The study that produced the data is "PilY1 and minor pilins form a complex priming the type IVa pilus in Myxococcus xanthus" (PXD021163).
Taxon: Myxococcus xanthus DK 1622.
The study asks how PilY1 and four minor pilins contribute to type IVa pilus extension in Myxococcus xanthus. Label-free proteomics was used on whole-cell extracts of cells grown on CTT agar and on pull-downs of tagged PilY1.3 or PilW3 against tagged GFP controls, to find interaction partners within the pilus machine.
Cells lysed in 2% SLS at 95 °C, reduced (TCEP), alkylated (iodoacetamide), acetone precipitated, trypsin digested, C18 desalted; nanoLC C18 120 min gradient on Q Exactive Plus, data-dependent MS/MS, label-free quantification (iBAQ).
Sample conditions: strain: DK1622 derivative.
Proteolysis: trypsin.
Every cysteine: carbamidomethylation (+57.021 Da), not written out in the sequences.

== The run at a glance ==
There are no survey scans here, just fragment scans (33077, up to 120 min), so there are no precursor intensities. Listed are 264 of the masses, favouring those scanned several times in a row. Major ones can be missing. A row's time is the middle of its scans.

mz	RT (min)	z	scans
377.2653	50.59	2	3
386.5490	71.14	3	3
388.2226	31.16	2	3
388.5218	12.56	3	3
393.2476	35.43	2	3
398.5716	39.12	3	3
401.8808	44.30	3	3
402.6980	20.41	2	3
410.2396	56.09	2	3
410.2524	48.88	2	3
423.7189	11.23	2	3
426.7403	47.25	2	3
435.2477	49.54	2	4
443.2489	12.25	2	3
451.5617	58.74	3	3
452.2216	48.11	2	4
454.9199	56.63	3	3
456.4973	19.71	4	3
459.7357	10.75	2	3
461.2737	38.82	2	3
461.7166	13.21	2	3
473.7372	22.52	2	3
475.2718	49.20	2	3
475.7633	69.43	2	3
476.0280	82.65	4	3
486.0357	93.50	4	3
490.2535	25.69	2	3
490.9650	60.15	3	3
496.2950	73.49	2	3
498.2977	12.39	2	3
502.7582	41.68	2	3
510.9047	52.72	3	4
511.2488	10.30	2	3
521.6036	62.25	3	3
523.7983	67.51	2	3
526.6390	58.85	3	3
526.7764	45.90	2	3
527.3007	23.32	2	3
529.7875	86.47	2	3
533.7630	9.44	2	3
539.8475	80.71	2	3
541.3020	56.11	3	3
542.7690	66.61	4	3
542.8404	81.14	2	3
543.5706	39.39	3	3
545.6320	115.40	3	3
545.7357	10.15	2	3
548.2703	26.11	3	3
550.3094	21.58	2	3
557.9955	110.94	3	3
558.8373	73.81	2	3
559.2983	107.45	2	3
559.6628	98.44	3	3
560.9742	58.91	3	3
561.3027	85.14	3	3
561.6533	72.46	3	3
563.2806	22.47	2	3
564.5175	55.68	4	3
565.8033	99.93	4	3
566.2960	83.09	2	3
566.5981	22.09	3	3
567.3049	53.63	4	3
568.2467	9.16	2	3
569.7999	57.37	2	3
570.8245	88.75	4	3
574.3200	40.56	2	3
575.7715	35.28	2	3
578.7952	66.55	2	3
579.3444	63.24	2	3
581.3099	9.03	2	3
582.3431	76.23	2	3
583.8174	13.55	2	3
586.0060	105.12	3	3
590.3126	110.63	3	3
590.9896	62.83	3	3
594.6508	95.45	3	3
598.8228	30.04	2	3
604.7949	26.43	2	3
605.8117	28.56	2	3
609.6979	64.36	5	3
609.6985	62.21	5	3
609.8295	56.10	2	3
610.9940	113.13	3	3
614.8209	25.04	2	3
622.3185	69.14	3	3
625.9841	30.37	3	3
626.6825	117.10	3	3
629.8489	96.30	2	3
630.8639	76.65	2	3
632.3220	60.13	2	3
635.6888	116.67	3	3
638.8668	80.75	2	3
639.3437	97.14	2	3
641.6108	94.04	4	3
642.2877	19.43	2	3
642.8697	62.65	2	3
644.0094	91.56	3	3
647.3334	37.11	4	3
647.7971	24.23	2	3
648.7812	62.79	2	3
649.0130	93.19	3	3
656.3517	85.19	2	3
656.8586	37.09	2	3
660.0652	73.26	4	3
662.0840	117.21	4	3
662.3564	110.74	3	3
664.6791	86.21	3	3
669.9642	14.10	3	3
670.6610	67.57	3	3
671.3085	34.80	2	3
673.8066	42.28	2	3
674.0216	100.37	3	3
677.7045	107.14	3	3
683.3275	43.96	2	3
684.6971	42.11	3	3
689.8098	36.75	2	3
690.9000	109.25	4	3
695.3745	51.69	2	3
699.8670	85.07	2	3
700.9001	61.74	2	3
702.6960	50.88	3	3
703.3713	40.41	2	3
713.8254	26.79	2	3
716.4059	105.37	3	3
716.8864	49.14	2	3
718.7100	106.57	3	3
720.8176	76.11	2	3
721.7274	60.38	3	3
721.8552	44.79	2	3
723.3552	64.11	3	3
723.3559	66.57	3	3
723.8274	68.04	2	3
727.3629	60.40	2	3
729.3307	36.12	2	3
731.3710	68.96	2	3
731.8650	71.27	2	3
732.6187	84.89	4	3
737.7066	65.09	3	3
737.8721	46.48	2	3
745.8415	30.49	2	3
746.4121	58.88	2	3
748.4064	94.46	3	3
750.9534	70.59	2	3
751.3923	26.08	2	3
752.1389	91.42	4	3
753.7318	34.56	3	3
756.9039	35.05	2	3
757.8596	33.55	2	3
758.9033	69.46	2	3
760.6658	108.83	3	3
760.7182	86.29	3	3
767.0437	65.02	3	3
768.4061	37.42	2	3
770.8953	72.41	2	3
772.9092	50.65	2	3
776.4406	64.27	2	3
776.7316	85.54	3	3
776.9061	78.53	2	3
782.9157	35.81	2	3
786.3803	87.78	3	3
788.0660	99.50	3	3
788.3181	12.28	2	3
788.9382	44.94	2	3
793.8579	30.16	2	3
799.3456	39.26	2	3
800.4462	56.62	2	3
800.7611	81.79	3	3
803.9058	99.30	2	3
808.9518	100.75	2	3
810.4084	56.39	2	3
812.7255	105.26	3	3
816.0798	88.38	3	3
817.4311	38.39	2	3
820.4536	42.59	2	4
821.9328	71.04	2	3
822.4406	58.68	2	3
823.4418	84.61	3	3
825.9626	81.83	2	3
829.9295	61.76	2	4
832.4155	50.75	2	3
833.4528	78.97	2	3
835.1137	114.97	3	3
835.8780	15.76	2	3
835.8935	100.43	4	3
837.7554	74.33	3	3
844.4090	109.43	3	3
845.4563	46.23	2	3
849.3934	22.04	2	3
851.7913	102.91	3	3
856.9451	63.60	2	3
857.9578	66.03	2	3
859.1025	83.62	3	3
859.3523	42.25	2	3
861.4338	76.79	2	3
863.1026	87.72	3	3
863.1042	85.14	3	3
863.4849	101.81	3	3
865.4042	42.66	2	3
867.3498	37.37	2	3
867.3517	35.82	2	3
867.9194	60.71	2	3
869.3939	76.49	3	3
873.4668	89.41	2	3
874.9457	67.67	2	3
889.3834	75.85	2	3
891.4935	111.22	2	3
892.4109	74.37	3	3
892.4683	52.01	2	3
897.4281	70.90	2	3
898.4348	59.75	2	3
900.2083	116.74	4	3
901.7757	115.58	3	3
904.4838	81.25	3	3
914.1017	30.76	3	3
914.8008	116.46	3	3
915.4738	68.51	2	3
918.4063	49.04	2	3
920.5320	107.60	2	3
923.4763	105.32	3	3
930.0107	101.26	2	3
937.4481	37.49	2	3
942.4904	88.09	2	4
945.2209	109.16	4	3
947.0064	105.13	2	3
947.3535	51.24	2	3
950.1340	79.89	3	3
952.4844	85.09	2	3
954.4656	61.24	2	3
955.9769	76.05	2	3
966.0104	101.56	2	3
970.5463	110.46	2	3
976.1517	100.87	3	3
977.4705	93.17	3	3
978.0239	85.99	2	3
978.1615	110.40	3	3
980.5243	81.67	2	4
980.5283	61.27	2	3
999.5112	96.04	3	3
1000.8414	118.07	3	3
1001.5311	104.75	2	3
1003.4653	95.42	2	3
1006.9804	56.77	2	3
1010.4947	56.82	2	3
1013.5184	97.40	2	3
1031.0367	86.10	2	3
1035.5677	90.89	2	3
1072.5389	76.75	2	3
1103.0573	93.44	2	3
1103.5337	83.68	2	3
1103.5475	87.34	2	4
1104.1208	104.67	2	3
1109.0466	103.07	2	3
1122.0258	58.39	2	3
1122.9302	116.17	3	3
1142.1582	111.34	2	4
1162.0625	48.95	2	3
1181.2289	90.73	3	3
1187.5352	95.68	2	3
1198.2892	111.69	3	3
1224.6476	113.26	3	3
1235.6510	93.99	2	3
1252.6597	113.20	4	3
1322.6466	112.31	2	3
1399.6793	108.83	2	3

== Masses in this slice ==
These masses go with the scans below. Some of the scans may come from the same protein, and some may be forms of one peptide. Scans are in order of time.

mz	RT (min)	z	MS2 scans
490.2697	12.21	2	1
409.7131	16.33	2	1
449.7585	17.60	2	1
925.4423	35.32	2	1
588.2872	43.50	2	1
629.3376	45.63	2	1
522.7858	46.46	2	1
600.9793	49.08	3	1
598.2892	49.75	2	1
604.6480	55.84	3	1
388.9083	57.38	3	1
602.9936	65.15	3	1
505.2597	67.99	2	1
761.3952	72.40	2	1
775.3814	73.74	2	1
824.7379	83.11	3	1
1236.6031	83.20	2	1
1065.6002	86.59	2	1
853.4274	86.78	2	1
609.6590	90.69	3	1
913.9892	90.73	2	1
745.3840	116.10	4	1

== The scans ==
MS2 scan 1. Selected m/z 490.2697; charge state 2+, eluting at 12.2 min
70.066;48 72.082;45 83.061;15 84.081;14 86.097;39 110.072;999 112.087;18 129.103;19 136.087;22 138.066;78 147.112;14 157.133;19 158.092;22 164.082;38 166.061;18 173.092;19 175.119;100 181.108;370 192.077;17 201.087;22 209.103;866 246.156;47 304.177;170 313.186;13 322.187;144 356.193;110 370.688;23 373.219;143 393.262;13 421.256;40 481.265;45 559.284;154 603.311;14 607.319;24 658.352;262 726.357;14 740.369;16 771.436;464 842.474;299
Sequence: HAIVGEPTR, 99%
Interpreted peaks: 70.066 (Imm-P), 72.082 (Imm-V), 86.097 (Imm-L/I), 110.072 (Imm-H), 112.087 (Imm-R-NH3), 158.092 (y1-NH3), 175.119 (y1), 181.108 (a2), 209.103 (b2), 304.177 (b3-H2O), 322.187 (b3), 356.193 (y3-NH3), 373.219 (y3), 393.262 (a4), 421.256 (b4), 481.265 (parent-H2O^2), 559.284 (y5), 607.319 (b6), 658.352 (y6), 771.436 (y7), 842.474 (y8)

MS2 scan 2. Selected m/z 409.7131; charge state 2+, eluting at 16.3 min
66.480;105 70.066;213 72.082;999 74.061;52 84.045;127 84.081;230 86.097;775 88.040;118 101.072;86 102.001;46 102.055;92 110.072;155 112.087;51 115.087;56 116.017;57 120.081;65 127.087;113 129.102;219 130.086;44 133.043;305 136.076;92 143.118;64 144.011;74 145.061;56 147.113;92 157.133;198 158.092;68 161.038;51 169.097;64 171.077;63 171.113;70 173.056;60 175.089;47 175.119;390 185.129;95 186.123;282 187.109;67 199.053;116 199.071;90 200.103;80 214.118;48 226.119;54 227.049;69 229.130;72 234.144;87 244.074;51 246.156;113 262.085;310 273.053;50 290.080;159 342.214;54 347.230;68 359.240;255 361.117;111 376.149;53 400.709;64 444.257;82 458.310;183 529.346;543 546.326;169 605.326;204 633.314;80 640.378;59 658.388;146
Sequence: CEAVLAR, 99%
Interpreted peaks: 72.082 (Imm-V), 84.045 (Imm-E-H2O), 86.097 (Imm-L/I), 102.055 (Imm-E), 112.087 (Imm-R-NH3), 133.043 (a1), 143.118 (AV-CO internal), 157.133 (LA-CO internal), 158.092 (y1-NH3), 171.113 (AV internal), 175.119 (y1), 185.129 (LA internal), 229.130 (y2-NH3), 246.156 (y2), 262.085 (a2), 290.080 (b2), 342.214 (y3-NH3), 359.240 (y3), 361.117 (b3), 400.709 (parent-H2O^2), 458.310 (y4), 529.346 (y5), 640.378 (y6-H2O), 658.388 (y6)

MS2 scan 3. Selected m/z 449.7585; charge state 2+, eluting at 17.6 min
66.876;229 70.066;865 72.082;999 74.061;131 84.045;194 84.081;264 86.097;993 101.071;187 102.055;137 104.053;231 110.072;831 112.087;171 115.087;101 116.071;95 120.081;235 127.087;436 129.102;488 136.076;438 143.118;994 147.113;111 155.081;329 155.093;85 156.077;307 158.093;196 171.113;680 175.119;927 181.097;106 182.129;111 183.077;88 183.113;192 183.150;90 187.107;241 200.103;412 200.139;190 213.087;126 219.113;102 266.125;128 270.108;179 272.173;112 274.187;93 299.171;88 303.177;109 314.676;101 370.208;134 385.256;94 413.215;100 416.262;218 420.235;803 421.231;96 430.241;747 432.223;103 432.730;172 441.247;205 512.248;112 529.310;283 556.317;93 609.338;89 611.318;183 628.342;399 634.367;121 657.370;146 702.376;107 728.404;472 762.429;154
Sequence: AVAQVPGTR, 99%
Interpreted peaks: 70.066 (Imm-P), 72.082 (Imm-V), 74.061 (Imm-T), 84.045 (Imm-Q-NH3), 101.071 (Imm-Q), 112.087 (Imm-R-NH3), 143.118 (a2), 158.093 (y1-NH3), 171.113 (b2), 175.119 (y1), 299.171 (VAQ internal), 370.208 (b4), 413.215 (y4-NH3), 430.241 (y4), 441.247 (parent-NH3^2), 529.310 (y5), 657.370 (y6), 728.404 (y7)

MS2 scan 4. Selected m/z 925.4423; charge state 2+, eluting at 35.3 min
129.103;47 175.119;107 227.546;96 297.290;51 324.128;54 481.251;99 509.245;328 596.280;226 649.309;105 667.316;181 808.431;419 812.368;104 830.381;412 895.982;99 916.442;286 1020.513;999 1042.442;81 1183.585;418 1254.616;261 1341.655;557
Sequence: GKEGHSAYPDSGASAIFR, 90%
Interpreted peaks: 175.119 (y1), 324.128 (EGH internal), 481.251 (a5), 509.245 (b5), 596.280 (b6), 649.309 (b7-H2O), 667.316 (b7), 808.431 (y8), 812.368 (b8-H2O), 830.381 (b8), 916.442 (parent-H2O^2), 1020.513 (y10), 1183.585 (y11), 1254.616 (y12), 1341.655 (y13)

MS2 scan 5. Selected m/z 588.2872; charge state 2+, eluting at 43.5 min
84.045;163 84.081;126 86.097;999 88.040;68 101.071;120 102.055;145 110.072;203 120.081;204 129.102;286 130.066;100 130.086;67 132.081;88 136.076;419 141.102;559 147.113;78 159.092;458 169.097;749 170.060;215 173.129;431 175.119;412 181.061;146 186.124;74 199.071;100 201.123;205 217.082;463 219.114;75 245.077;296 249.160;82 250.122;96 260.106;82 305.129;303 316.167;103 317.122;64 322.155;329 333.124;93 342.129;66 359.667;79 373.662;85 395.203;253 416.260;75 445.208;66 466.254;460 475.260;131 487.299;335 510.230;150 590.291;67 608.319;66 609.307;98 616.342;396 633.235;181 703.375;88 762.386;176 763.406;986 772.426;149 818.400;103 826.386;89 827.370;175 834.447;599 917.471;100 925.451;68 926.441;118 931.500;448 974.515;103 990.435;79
Sequence: DEPAFEAQIR, 99%
Interpreted peaks: 84.045 (Imm-E-H2O), 86.097 (Imm-L/I), 88.040 (a1), 101.071 (Imm-Q), 102.055 (Imm-E), 120.081 (Imm-F), 141.102 (PA-CO internal), 169.097 (PA internal), 175.119 (y1), 217.082 (a2), 219.114 (AF internal), 245.077 (b2), 316.167 (PAF internal), 342.129 (b3), 416.260 (y3), 445.208 (EPAF internal), 466.254 (y8^2), 487.299 (y4), 616.342 (y5), 763.406 (y6), 834.447 (y7), 931.500 (y8)

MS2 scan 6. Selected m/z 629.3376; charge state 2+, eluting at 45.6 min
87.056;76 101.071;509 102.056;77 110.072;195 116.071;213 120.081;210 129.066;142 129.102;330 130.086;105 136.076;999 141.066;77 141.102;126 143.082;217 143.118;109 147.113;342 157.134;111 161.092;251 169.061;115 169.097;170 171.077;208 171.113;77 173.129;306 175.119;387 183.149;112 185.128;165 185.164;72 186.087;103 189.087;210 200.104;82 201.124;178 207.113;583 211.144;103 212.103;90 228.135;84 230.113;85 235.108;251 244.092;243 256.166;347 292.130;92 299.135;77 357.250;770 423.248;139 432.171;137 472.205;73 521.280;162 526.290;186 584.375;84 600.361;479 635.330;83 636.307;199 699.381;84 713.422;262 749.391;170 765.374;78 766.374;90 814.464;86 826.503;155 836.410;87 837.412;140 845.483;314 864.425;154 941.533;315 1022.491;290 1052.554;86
Sequence: STQDIENIPLK, 99%
Interpreted peaks: 87.056 (Imm-N), 101.071 (Imm-Q), 102.056 (Imm-E), 129.102 (y1-H2O), 130.086 (y1-NH3), 147.113 (y1), 161.092 (a2), 171.077 (b2-H2O), 189.087 (b2), 299.135 (b3-H2O), 357.250 (y3), 432.171 (b4), 472.205 (DIEN internal), 526.290 (y9-H2O^2), 584.375 (y5), 713.422 (y6), 826.503 (y7), 941.533 (y8), 1052.554 (y9-NH3)
Further peaks fit a co-eluting peptide: YAGTDLDAFQR/2 at m/z 628.80, with 175.119 (y1), 235.108 (b2), 292.130 (b3), 521.280 (y4), 636.307 (y5), 749.391 (y6), 864.425 (y7), 1022.491 (y9)

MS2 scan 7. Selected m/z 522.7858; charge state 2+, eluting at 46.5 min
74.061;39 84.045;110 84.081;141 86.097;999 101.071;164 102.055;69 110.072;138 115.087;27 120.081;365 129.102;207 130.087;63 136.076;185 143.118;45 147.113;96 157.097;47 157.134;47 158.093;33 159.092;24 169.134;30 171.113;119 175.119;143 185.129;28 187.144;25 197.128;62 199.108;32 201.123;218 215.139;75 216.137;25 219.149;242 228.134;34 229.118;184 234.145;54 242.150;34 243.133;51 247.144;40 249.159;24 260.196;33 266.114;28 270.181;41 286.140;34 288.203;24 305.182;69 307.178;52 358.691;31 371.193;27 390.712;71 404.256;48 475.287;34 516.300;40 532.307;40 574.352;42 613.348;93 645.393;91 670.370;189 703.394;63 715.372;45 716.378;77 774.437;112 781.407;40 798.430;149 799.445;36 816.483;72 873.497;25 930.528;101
Sequence: FVQGPPMIR, 99%
Interpreted peaks: 84.045 (Imm-Q-NH3), 86.097 (Imm-L/I), 101.071 (Imm-Q), 120.081 (Imm-F), 158.093 (y1-NH3), 175.119 (y1), 219.149 (a2), 228.134 (VQ internal), 247.144 (b2), 288.203 (y2), 307.178 (y5^2), 516.300 (y4), 613.348 (y5), 670.370 (y6), 781.407 (y7-NH3), 798.430 (y7)
Further peaks fit a co-eluting peptide: LGVELQVASK/2 at m/z 522.31, with 147.113 (y1), 171.113 (b2), 234.145 (y2), 270.181 (b3), 305.182 (y3), 532.307 (y5), 645.393 (y6), 774.437 (y7), 930.528 (y9)

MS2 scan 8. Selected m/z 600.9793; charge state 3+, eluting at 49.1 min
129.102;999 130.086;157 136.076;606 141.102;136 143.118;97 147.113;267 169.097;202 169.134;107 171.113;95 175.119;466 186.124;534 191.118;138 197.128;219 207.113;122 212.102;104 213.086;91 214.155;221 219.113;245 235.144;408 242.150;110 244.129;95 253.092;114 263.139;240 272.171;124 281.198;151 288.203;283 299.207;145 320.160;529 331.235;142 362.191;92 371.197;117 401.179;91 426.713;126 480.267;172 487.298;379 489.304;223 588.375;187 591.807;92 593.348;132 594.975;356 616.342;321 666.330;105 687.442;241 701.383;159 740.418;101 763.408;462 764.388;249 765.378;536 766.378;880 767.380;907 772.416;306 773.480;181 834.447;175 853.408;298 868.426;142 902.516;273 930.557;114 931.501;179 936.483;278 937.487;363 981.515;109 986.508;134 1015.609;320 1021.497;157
Relative to scan 5, the neutral mass is about 625.36 Da heavier. Shared peaks include that scan's y1, y4, y5, y6, y7 and y8.
Sequence: QELVRDEPAFEAQIR, 99%
Interpreted peaks: 175.119 (y1), 288.203 (y2), 362.191 (b6-H2O^2), 401.179 (RDE internal), 426.713 (b7-H2O^2), 487.298 (y4), 594.975 (parent-H2O^3), 616.342 (y5), 763.408 (y6), 772.416 (y13^2), 834.447 (y7), 853.408 (b7-NH3), 931.501 (y8), 1021.497 (b9-NH3)
Further peaks fit a co-eluting peptide: GKLETELVALK/2 at m/z 600.86, with 147.113 (y1), 186.124 (b2), 299.207 (b3), 331.235 (y3), 773.480 (y7), 902.516 (y8), 1015.609 (y9)

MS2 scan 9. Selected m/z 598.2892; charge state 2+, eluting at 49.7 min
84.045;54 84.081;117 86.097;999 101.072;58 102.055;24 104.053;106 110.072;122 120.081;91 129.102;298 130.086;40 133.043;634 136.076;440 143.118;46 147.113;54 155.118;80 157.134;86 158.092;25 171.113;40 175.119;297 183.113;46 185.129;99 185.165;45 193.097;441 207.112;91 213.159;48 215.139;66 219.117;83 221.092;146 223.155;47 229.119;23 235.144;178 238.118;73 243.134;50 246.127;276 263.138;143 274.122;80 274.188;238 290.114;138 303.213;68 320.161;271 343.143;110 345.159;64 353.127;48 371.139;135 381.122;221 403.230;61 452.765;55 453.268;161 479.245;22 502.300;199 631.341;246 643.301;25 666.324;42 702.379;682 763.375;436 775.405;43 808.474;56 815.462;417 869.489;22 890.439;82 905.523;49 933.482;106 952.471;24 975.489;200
Sequence: GYCLAEVEVR, 90%
Interpreted peaks: 84.045 (Imm-E-H2O), 86.097 (Imm-L/I), 102.055 (Imm-E), 133.043 (Imm-C(cam)), 136.076 (Imm-Y), 157.134 (LA-CO internal), 158.092 (y1-NH3), 175.119 (y1), 185.129 (LA internal), 193.097 (a2), 221.092 (b2), 229.119 (EV internal), 246.127 (CL-CO internal), 274.122 (CL internal), 274.188 (y2), 345.159 (CLA internal), 353.127 (a3), 381.122 (b3), 403.230 (y3), 479.245 (y8-H2O^2), 502.300 (y4), 631.341 (y5), 702.379 (y6), 815.462 (y7), 975.489 (y8)
Further peaks fit a co-eluting peptide: VYGLPMSTATR/2 at m/z 598.31, with 263.138 (b2), 320.161 (b3), 666.324 (y6), 763.375 (y7), 933.482 (y9)

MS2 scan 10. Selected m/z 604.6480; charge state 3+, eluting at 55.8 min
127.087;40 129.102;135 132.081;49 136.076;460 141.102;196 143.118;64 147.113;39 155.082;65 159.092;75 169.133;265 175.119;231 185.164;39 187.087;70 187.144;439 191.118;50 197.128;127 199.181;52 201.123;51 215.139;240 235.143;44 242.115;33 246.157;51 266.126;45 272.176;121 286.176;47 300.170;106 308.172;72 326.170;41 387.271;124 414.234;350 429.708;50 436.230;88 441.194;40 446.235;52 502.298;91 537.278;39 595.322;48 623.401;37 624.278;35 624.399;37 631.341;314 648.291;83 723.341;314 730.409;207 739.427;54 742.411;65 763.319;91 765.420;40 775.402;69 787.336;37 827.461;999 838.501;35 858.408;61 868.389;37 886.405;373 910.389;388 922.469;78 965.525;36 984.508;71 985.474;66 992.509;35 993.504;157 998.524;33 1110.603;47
Sequence: VAHQTGEYVPVEDLVR, 99%
Interpreted peaks: 136.076 (Imm-Y), 143.118 (a2), 169.133 (VP-CO internal), 175.119 (y1), 197.128 (VP internal), 266.126 (HQ internal), 308.172 (b3), 326.170 (PVE internal), 387.271 (y3), 414.234 (y7^2), 436.230 (b4), 502.298 (y4), 537.278 (b5), 631.341 (y5), 723.341 (b7), 730.409 (y6), 827.461 (y7), 858.408 (a8), 868.389 (b8-H2O), 886.405 (b8), 985.474 (b9)

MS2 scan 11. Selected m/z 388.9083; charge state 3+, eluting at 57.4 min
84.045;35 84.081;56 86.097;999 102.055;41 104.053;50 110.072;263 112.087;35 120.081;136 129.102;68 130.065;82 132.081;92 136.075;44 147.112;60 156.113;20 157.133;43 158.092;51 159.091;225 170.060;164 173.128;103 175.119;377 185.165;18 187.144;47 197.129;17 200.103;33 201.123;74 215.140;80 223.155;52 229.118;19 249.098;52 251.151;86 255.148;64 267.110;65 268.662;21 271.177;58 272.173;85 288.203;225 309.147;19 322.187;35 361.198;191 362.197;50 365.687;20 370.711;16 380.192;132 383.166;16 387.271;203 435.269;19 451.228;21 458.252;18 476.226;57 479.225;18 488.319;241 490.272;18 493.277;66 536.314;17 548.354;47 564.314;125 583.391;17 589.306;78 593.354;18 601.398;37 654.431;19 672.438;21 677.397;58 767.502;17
Sequence: LEHLALTVLR, 99%
Interpreted peaks: 84.045 (Imm-E-H2O), 86.097 (Imm-L/I), 102.055 (Imm-E), 110.072 (Imm-H), 112.087 (Imm-R-NH3), 158.092 (y1-NH3), 173.128 (TV-CO internal), 175.119 (y1), 201.123 (TV internal), 215.140 (a2), 223.155 (HL-CO internal), 249.098 (EH-H2O internal), 251.151 (HL internal), 267.110 (EH internal), 271.177 (y2-NH3), 288.203 (y2), 322.187 (HLA internal), 380.192 (b3), 387.271 (y3), 435.269 (HLAL internal), 451.228 (EHLA internal), 488.319 (y4), 493.277 (b4), 564.314 (b5), 583.391 (y5-H2O), 601.398 (y5), 654.431 (y6-H2O), 672.438 (y6), 677.397 (b6)

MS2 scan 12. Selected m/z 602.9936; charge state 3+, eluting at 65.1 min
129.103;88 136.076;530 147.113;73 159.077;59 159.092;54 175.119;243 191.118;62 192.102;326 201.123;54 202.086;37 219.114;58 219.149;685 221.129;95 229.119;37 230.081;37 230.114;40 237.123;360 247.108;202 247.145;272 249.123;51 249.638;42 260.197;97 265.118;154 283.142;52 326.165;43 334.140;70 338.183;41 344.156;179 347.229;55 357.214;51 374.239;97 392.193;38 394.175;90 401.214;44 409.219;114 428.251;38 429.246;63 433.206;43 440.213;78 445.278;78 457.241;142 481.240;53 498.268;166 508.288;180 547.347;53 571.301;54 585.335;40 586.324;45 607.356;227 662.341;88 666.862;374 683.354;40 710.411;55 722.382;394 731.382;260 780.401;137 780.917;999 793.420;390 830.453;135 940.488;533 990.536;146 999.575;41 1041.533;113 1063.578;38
Sequence: FVVEWRPIPGQPPER, 99%
Interpreted peaks: 159.092 (Imm-W), 175.119 (y1), 201.123 (VE-CO internal), 219.149 (a2), 229.119 (VE internal), 247.145 (b2), 249.638 (y4^2), 283.142 (PGQ internal), 401.214 (y3), 409.219 (b6^2), 457.241 (b4-H2O), 481.240 (y4-NH3), 498.268 (y4), 571.301 (VEWR internal), 666.862 (y11^2), 683.354 (y6), 722.382 (y12-H2O^2), 731.382 (y12^2), 780.401 (y7), 780.917 (y13^2), 830.453 (y14^2), 990.536 (y9)
Further peaks fit a co-eluting peptide: YTFADVVAYR/2 at m/z 602.80, with 265.118 (b2), 338.183 (y2), 508.288 (y4), 607.356 (y5), 793.420 (y7), 940.488 (y8), 1041.533 (y9)

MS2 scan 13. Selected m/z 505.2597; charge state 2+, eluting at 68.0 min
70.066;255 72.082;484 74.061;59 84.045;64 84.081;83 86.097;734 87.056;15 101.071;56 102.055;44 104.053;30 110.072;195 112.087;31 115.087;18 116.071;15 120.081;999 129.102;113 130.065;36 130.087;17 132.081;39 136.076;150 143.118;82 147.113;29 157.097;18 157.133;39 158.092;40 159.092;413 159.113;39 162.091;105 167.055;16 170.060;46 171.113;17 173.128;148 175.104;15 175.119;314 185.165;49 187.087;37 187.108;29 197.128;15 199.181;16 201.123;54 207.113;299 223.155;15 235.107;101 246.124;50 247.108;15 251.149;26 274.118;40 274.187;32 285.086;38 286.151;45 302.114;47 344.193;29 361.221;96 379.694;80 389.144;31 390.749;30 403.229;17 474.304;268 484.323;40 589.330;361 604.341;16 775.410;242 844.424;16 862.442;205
Sequence: FSWDISVR, 99%
Interpreted peaks: 72.082 (Imm-V), 86.097 (Imm-L/I), 112.087 (Imm-R-NH3), 120.081 (Imm-F), 158.092 (y1-NH3), 159.092 (Imm-W), 159.113 (SV-CO internal), 173.128 (IS-CO internal), 175.119 (y1), 187.108 (SV internal), 201.123 (IS internal), 207.113 (a2), 235.107 (b2), 246.124 (SW-CO internal), 274.118 (SW internal), 274.187 (y2), 302.114 (WD internal), 344.193 (y3-NH3), 361.221 (y3), 379.694 (y6-NH3^2), 389.144 (SWD internal), 474.304 (y4), 589.330 (y5), 775.410 (y6), 844.424 (y7-H2O), 862.442 (y7)

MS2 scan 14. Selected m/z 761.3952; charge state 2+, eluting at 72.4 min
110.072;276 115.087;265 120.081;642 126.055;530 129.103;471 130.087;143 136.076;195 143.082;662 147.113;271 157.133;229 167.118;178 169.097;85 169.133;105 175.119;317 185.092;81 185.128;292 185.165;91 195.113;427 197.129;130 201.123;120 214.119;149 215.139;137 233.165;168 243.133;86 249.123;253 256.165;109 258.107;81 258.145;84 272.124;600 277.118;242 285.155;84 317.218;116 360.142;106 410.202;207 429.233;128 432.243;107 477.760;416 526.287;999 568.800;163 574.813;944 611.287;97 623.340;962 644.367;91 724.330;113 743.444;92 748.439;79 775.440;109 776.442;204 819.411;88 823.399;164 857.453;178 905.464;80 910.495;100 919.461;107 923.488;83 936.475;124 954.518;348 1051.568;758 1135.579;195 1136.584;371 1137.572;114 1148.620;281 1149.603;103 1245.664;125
Sequence: FEPPPPPLEELEK, 99%
Interpreted peaks: 120.081 (Imm-F), 129.103 (y1-H2O), 130.087 (y1-NH3), 147.113 (y1), 167.118 (PP-CO internal), 195.113 (PP internal), 215.139 (LE-CO internal), 243.133 (LE internal), 249.123 (a2), 258.145 (y2-H2O), 277.118 (b2), 429.233 (y7^2), 477.760 (y8^2), 526.287 (y9^2), 574.813 (y10^2), 623.340 (y11^2), 857.453 (y7), 954.518 (y8), 1051.568 (y9), 1148.620 (y10), 1245.664 (y11)

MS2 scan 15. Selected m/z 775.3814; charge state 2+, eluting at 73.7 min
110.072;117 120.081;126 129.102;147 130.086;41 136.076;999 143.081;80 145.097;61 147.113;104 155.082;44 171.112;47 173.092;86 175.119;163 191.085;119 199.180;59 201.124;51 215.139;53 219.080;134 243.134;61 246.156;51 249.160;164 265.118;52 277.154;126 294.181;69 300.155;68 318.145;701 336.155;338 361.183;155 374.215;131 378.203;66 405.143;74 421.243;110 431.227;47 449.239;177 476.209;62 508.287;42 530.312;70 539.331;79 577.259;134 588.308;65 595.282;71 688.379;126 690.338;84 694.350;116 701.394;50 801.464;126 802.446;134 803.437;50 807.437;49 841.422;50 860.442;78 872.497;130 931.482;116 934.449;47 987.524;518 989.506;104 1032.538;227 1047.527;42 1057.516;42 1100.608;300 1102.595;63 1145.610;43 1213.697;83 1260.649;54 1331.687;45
Sequence: SMADLTETIVDGAAR, 99%
Interpreted peaks: 175.119 (y1), 191.085 (a2), 219.080 (b2), 246.156 (y2), 374.215 (y4), 405.143 (b4), 588.308 (y6), 701.394 (y7), 802.446 (y8), 931.482 (y9), 1032.538 (y10), 1145.610 (y11), 1260.649 (y12), 1331.687 (y13)

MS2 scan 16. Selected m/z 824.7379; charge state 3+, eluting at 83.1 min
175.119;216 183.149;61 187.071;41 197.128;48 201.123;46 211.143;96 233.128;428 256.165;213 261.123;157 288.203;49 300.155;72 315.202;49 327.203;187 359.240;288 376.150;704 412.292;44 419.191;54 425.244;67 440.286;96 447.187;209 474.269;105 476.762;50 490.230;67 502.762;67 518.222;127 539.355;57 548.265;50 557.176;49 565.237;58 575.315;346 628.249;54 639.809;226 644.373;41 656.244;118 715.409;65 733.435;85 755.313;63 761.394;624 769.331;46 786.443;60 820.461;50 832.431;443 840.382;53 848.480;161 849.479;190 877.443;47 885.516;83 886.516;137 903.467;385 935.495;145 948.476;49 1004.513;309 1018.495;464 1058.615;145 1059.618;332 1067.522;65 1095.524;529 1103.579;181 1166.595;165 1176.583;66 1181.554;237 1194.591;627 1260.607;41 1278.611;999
Sequence: AALALVGHSDCVPYDAAWTDALR, 99%
Interpreted peaks: 175.119 (y1), 187.071 (DA internal), 197.128 (VP internal), 233.128 (PY-CO internal), 256.165 (b3), 261.123 (PY internal), 288.203 (y2), 300.155 (DAL internal), 327.203 (b4), 359.240 (y3), 376.150 (PYD internal), 412.292 (a5), 440.286 (b5), 447.187 (PYDA internal), 474.269 (y4), 518.222 (PYDAA internal), 539.355 (b6), 548.265 (b11^2), 575.315 (y5), 639.809 (y11^2), 733.435 (b8), 761.394 (y6), 820.461 (b9), 832.431 (y7), 903.467 (y8), 935.495 (b10), 1018.495 (y9), 1095.524 (b11), 1166.595 (a12), 1176.583 (b12-H2O), 1181.554 (y10), 1194.591 (b12), 1260.607 (y11-H2O), 1278.611 (y11)
Further peaks fit a co-eluting peptide: SVSPDYIVAAGDLALR/2 at m/z 823.94, with 644.373 (y6), 715.409 (y7), 786.443 (y8), 885.516 (y9)

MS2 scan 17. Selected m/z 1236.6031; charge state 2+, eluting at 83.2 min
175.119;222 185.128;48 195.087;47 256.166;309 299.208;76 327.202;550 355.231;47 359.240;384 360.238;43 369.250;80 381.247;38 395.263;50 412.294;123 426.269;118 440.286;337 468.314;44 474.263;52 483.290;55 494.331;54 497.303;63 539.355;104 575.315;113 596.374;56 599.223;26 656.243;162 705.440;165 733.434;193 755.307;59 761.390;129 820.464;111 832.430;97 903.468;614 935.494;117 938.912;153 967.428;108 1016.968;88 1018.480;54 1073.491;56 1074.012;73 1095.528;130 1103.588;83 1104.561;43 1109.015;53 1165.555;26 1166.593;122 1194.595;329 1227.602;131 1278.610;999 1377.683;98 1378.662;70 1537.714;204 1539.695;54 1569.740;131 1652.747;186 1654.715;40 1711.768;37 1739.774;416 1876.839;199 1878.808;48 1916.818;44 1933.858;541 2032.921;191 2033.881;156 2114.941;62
Same neutral mass as scan 16, at another charge and at about the same time. The peaks in common include that scan's y3, y4, y5, y6, y7, y8, y9 and y11.
Sequence: AALALVGHSDCVPYDAAWTDALR, 99%
Interpreted peaks: 175.119 (y1), 185.128 (AL internal), 195.087 (GH internal), 256.166 (b3), 299.208 (a4), 327.202 (b4), 359.240 (y3), 369.250 (ALAL internal), 412.294 (a5), 440.286 (b5), 474.263 (y4), 539.355 (b6), 575.315 (y5), 596.374 (b7), 705.440 (a8), 733.434 (b8), 761.390 (y6), 820.464 (b9), 832.430 (y7), 903.468 (y8), 935.494 (b10), 938.912 (y16^2), 967.428 (y17^2), 1016.968 (y18^2), 1018.480 (y9), 1073.491 (y19^2), 1095.528 (b11), 1109.015 (y20^2), 1165.555 (y21^2), 1166.593 (a12), 1194.595 (b12), 1227.602 (parent-H2O^2), 1278.610 (y11), 1377.683 (y12), 1537.714 (y13), 1569.740 (b15), 1652.747 (y14), 1739.774 (y15), 1876.839 (y16), 1916.818 (y17-NH3), 1933.858 (y17), 2032.921 (y18)

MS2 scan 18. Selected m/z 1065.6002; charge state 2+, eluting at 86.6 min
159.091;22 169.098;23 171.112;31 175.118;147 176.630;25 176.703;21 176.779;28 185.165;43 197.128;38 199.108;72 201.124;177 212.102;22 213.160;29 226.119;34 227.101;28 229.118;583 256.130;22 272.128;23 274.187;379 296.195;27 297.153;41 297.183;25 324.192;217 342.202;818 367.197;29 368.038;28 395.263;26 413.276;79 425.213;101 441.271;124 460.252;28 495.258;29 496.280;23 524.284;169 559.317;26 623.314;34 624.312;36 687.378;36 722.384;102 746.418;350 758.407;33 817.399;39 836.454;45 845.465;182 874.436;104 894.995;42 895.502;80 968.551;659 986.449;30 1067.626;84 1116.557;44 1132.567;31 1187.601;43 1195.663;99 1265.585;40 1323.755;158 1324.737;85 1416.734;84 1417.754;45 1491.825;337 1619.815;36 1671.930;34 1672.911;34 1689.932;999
Sequence: EVLVPTPAGAQVPLAQVADVR, 99%
Interpreted peaks: 169.098 (PA internal), 171.112 (VA internal), 175.118 (y1), 185.165 (VL-CO internal), 197.128 (VP internal), 199.108 (PT internal), 201.124 (a2), 213.160 (VL internal), 226.119 (PAG internal), 229.118 (b2), 274.187 (y2), 297.153 (PAGA internal), 324.192 (b3-H2O), 342.202 (b3), 367.197 (PTPA internal), 413.276 (a4), 425.213 (PAGAQ internal), 441.271 (b4), 460.252 (y4), 495.258 (PTPAGA internal), 524.284 (PAGAQV internal), 559.317 (y5), 687.378 (y6), 746.418 (y15^2), 758.407 (y7), 836.454 (y17-H2O^2), 845.465 (y17^2), 894.995 (y18^2), 895.502 (y18^2 iso1), 968.551 (y9), 1067.626 (y10), 1195.663 (y11), 1323.755 (y13), 1491.825 (y15), 1671.930 (y17-H2O), 1672.911 (y17-NH3), 1689.932 (y17)

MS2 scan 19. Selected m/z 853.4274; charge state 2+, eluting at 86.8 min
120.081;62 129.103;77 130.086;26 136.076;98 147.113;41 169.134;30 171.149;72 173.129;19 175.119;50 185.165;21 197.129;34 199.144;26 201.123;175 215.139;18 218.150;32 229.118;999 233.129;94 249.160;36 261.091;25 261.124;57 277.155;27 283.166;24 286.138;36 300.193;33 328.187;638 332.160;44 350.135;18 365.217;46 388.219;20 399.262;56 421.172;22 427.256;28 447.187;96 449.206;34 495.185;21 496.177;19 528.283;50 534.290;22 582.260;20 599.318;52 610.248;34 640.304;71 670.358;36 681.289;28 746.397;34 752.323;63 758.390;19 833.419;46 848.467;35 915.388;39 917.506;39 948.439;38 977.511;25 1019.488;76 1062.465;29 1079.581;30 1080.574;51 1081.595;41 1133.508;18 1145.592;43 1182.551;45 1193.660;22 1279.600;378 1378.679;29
Sequence: VEVVPYADYAAYFAK, 99%
Interpreted peaks: 120.081 (Imm-F), 129.103 (y1-H2O), 130.086 (y1-NH3), 136.076 (Imm-Y), 147.113 (y1), 169.134 (VP-CO internal), 171.149 (VV-CO internal), 197.129 (VP internal), 199.144 (VV internal), 201.123 (a2), 218.150 (y2), 229.118 (b2), 233.129 (PY-CO internal), 261.124 (PY internal), 300.193 (a3), 328.187 (b3), 332.160 (PYA internal), 350.135 (YAD internal), 365.217 (y3), 399.262 (a4), 421.172 (ADYA internal), 427.256 (b4), 447.187 (PYAD internal), 528.283 (y4), 599.318 (y5), 610.248 (PYADY internal), 640.304 (y11^2), 670.358 (y6), 681.289 (PYADYA internal), 833.419 (y7), 948.439 (y8), 1019.488 (y9), 1182.551 (y10), 1279.600 (y11), 1378.679 (y12)

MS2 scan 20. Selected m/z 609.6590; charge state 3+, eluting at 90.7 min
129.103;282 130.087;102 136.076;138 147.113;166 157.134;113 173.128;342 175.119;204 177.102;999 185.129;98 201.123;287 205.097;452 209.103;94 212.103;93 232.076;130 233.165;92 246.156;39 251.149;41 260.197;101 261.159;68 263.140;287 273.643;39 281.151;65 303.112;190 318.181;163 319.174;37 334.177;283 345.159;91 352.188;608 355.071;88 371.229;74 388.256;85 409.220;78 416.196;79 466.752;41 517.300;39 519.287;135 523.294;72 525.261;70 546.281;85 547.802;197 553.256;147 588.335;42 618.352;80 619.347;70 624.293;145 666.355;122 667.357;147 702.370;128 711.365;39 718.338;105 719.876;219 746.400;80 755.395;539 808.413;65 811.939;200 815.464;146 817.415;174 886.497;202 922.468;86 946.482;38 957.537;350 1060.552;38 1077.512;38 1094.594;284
Sequence: GFIACALHAALNAEQLK, 99%
Interpreted peaks: 129.103 (y1-H2O), 130.087 (y1-NH3), 147.113 (y1), 157.134 (IA-CO internal), 177.102 (a2), 185.129 (IA internal), 205.097 (b2), 209.103 (HA internal), 232.076 (AC internal), 233.165 (FI-CO internal), 251.149 (LH internal), 260.197 (y2), 261.159 (FI internal), 303.112 (ACA internal), 318.181 (b3), 345.159 (IAC internal), 371.229 (y3-NH3), 388.256 (y3), 416.196 (IACA internal), 517.300 (y4), 547.802 (y10^2), 588.335 (y5), 719.876 (y13^2), 755.395 (y14^2), 811.939 (y15^2), 815.464 (y7), 886.497 (y8), 957.537 (y9), 1094.594 (y10)
Further peaks fit a co-eluting peptide: TVIPAHRDLLELMEATVHAYR/4 at m/z 609.58, with 175.119 (y1), 201.123 (b2), 409.220 (y3), 546.281 (y4), 746.400 (y6), 1077.512 (y9)

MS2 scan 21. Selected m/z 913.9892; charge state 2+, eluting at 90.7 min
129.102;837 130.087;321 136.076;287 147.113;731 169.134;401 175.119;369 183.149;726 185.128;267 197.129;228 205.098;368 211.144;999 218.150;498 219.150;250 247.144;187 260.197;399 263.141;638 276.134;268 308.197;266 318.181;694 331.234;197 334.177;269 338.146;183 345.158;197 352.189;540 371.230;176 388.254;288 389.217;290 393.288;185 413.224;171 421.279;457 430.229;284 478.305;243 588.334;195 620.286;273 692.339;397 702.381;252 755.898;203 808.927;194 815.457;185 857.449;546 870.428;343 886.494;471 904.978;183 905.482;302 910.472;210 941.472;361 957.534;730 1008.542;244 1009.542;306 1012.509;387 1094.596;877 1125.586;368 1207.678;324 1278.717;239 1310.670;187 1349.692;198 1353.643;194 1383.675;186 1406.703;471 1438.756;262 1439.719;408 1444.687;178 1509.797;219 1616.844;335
Same neutral mass as scan 20, in a different charge state and at about the same time. Recurring here: that scan's y1, y2, y3, y5, y7, y8, y9 and y10.
Sequence: GFIACALHAALNAEQLK, 90%
Interpreted peaks: 129.102 (y1-H2O), 130.087 (y1-NH3), 147.113 (y1), 185.128 (IA internal), 205.098 (b2), 260.197 (y2), 318.181 (b3), 345.158 (IAC internal), 371.230 (y3-NH3), 388.254 (y3), 389.217 (b4), 588.334 (y5), 620.286 (b6), 702.381 (y6), 815.457 (y7), 870.428 (b8), 886.494 (y8), 904.978 (parent-H2O^2), 905.482 (parent-H2O^2 iso1), 941.472 (b9), 957.534 (y9), 1012.509 (b10), 1094.596 (y10), 1125.586 (b11), 1207.678 (y11), 1278.717 (y12), 1310.670 (b13), 1438.756 (y13), 1439.719 (b14), 1509.797 (y14)

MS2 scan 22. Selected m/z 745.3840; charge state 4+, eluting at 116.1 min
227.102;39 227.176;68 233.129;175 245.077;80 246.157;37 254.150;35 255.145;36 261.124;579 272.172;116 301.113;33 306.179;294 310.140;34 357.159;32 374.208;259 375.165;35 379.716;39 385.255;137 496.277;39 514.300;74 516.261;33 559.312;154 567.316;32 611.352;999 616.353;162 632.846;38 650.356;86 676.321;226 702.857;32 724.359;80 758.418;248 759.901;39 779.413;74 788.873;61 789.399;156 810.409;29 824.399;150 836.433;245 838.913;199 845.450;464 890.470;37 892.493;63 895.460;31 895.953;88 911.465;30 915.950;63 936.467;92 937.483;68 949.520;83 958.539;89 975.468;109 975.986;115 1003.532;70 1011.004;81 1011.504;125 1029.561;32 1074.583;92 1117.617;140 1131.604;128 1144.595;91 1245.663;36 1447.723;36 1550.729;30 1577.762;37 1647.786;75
Sequence: PYLPPDITGIEHAITSDEALSFPELPR, 90%
Interpreted peaks: 227.102 (PE internal), 233.129 (a2), 245.077 (DE internal), 255.145 (y2-NH3), 261.124 (b2), 272.172 (y2), 306.179 (y5^2), 310.140 (PPD internal), 374.208 (b3), 379.716 (y6^2), 385.255 (y3), 514.300 (y4), 611.352 (y5), 702.857 (b13^2), 758.418 (y6), 845.450 (y7), 936.467 (b9-H2O), 958.539 (y8), 975.468 (b18^2), 1011.004 (b19^2), 1011.504 (b19^2 iso1), 1029.561 (y9)

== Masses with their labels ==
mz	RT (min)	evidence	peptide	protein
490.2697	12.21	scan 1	HAIVGEPTR	argE
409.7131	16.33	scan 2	CEAVLAR	argE
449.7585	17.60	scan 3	AVAQVPGTR	Cation efflux system protein CusA (Q1DDM4)
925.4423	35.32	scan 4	GKEGHSAYPDSGASAIFR	argE
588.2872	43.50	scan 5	DEPAFEAQIR	argE
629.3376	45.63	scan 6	STQDIENIPLK	Cation efflux system protein CusA (Q1DDM4)
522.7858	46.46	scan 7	FVQGPPMIR	Cation efflux system protein CusA (Q1DDM4)
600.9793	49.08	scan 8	QELVRDEPAFEAQIR	argE
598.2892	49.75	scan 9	GYCLAEVEVR	argE
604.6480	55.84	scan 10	VAHQTGEYVPVEDLVR	argE
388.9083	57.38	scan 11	LEHLALTVLR	argE
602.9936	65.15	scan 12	FVVEWRPIPGQPPER	argE
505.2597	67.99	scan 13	FSWDISVR	Alpha-amylase (Q1D1E9)
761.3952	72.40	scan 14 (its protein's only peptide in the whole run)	FEPPPPPLEELEK	CBS/transporter associated domain protein (Q1DCR5) (rests on one peptide)
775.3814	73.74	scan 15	SMADLTETIVDGAAR	Cation efflux system protein CusA (Q1DDM4)
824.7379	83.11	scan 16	AALALVGHSDCVPYDAAWTDALR	argE
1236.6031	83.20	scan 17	AALALVGHSDCVPYDAAWTDALR	argE
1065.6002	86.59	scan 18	EVLVPTPAGAQVPLAQVADVR	Cation efflux system protein CusA (Q1DDM4)
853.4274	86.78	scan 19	VEVVPYADYAAYFAK	Alpha-amylase (Q1D1E9)
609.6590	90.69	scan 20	GFIACALHAALNAEQLK	argE
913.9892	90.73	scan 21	GFIACALHAALNAEQLK	argE
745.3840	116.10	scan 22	PYLPPDITGIEHAITSDEALSFPELPR	gor

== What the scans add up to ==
- Scans 1, 2, 4, 5, 8, 9, 10, 11, 12, 16, 17, 20 and 21: 11 peptides of Acetylornithine deacetylase (argE, O68873). These scans cover residues 72-94, 112-128, 159-167, 176-203, 211-220, 254-268, 278-292 and 349-371 of its 380 residues.
- Scans 3, 6, 7, 15 and 18: 5 peptides of Cation efflux system protein CusA (MXAN_0988, Q1DDM4). These scans cover residues 249-259, 708-716, 790-819 and 967-981 of its 1066 residues.
- Scans 13 and 19: 2 peptides of Alpha-amylase (MXAN_5374, Q1D1E9). These scans cover residues 78-92 and 130-137 of its 789 residues.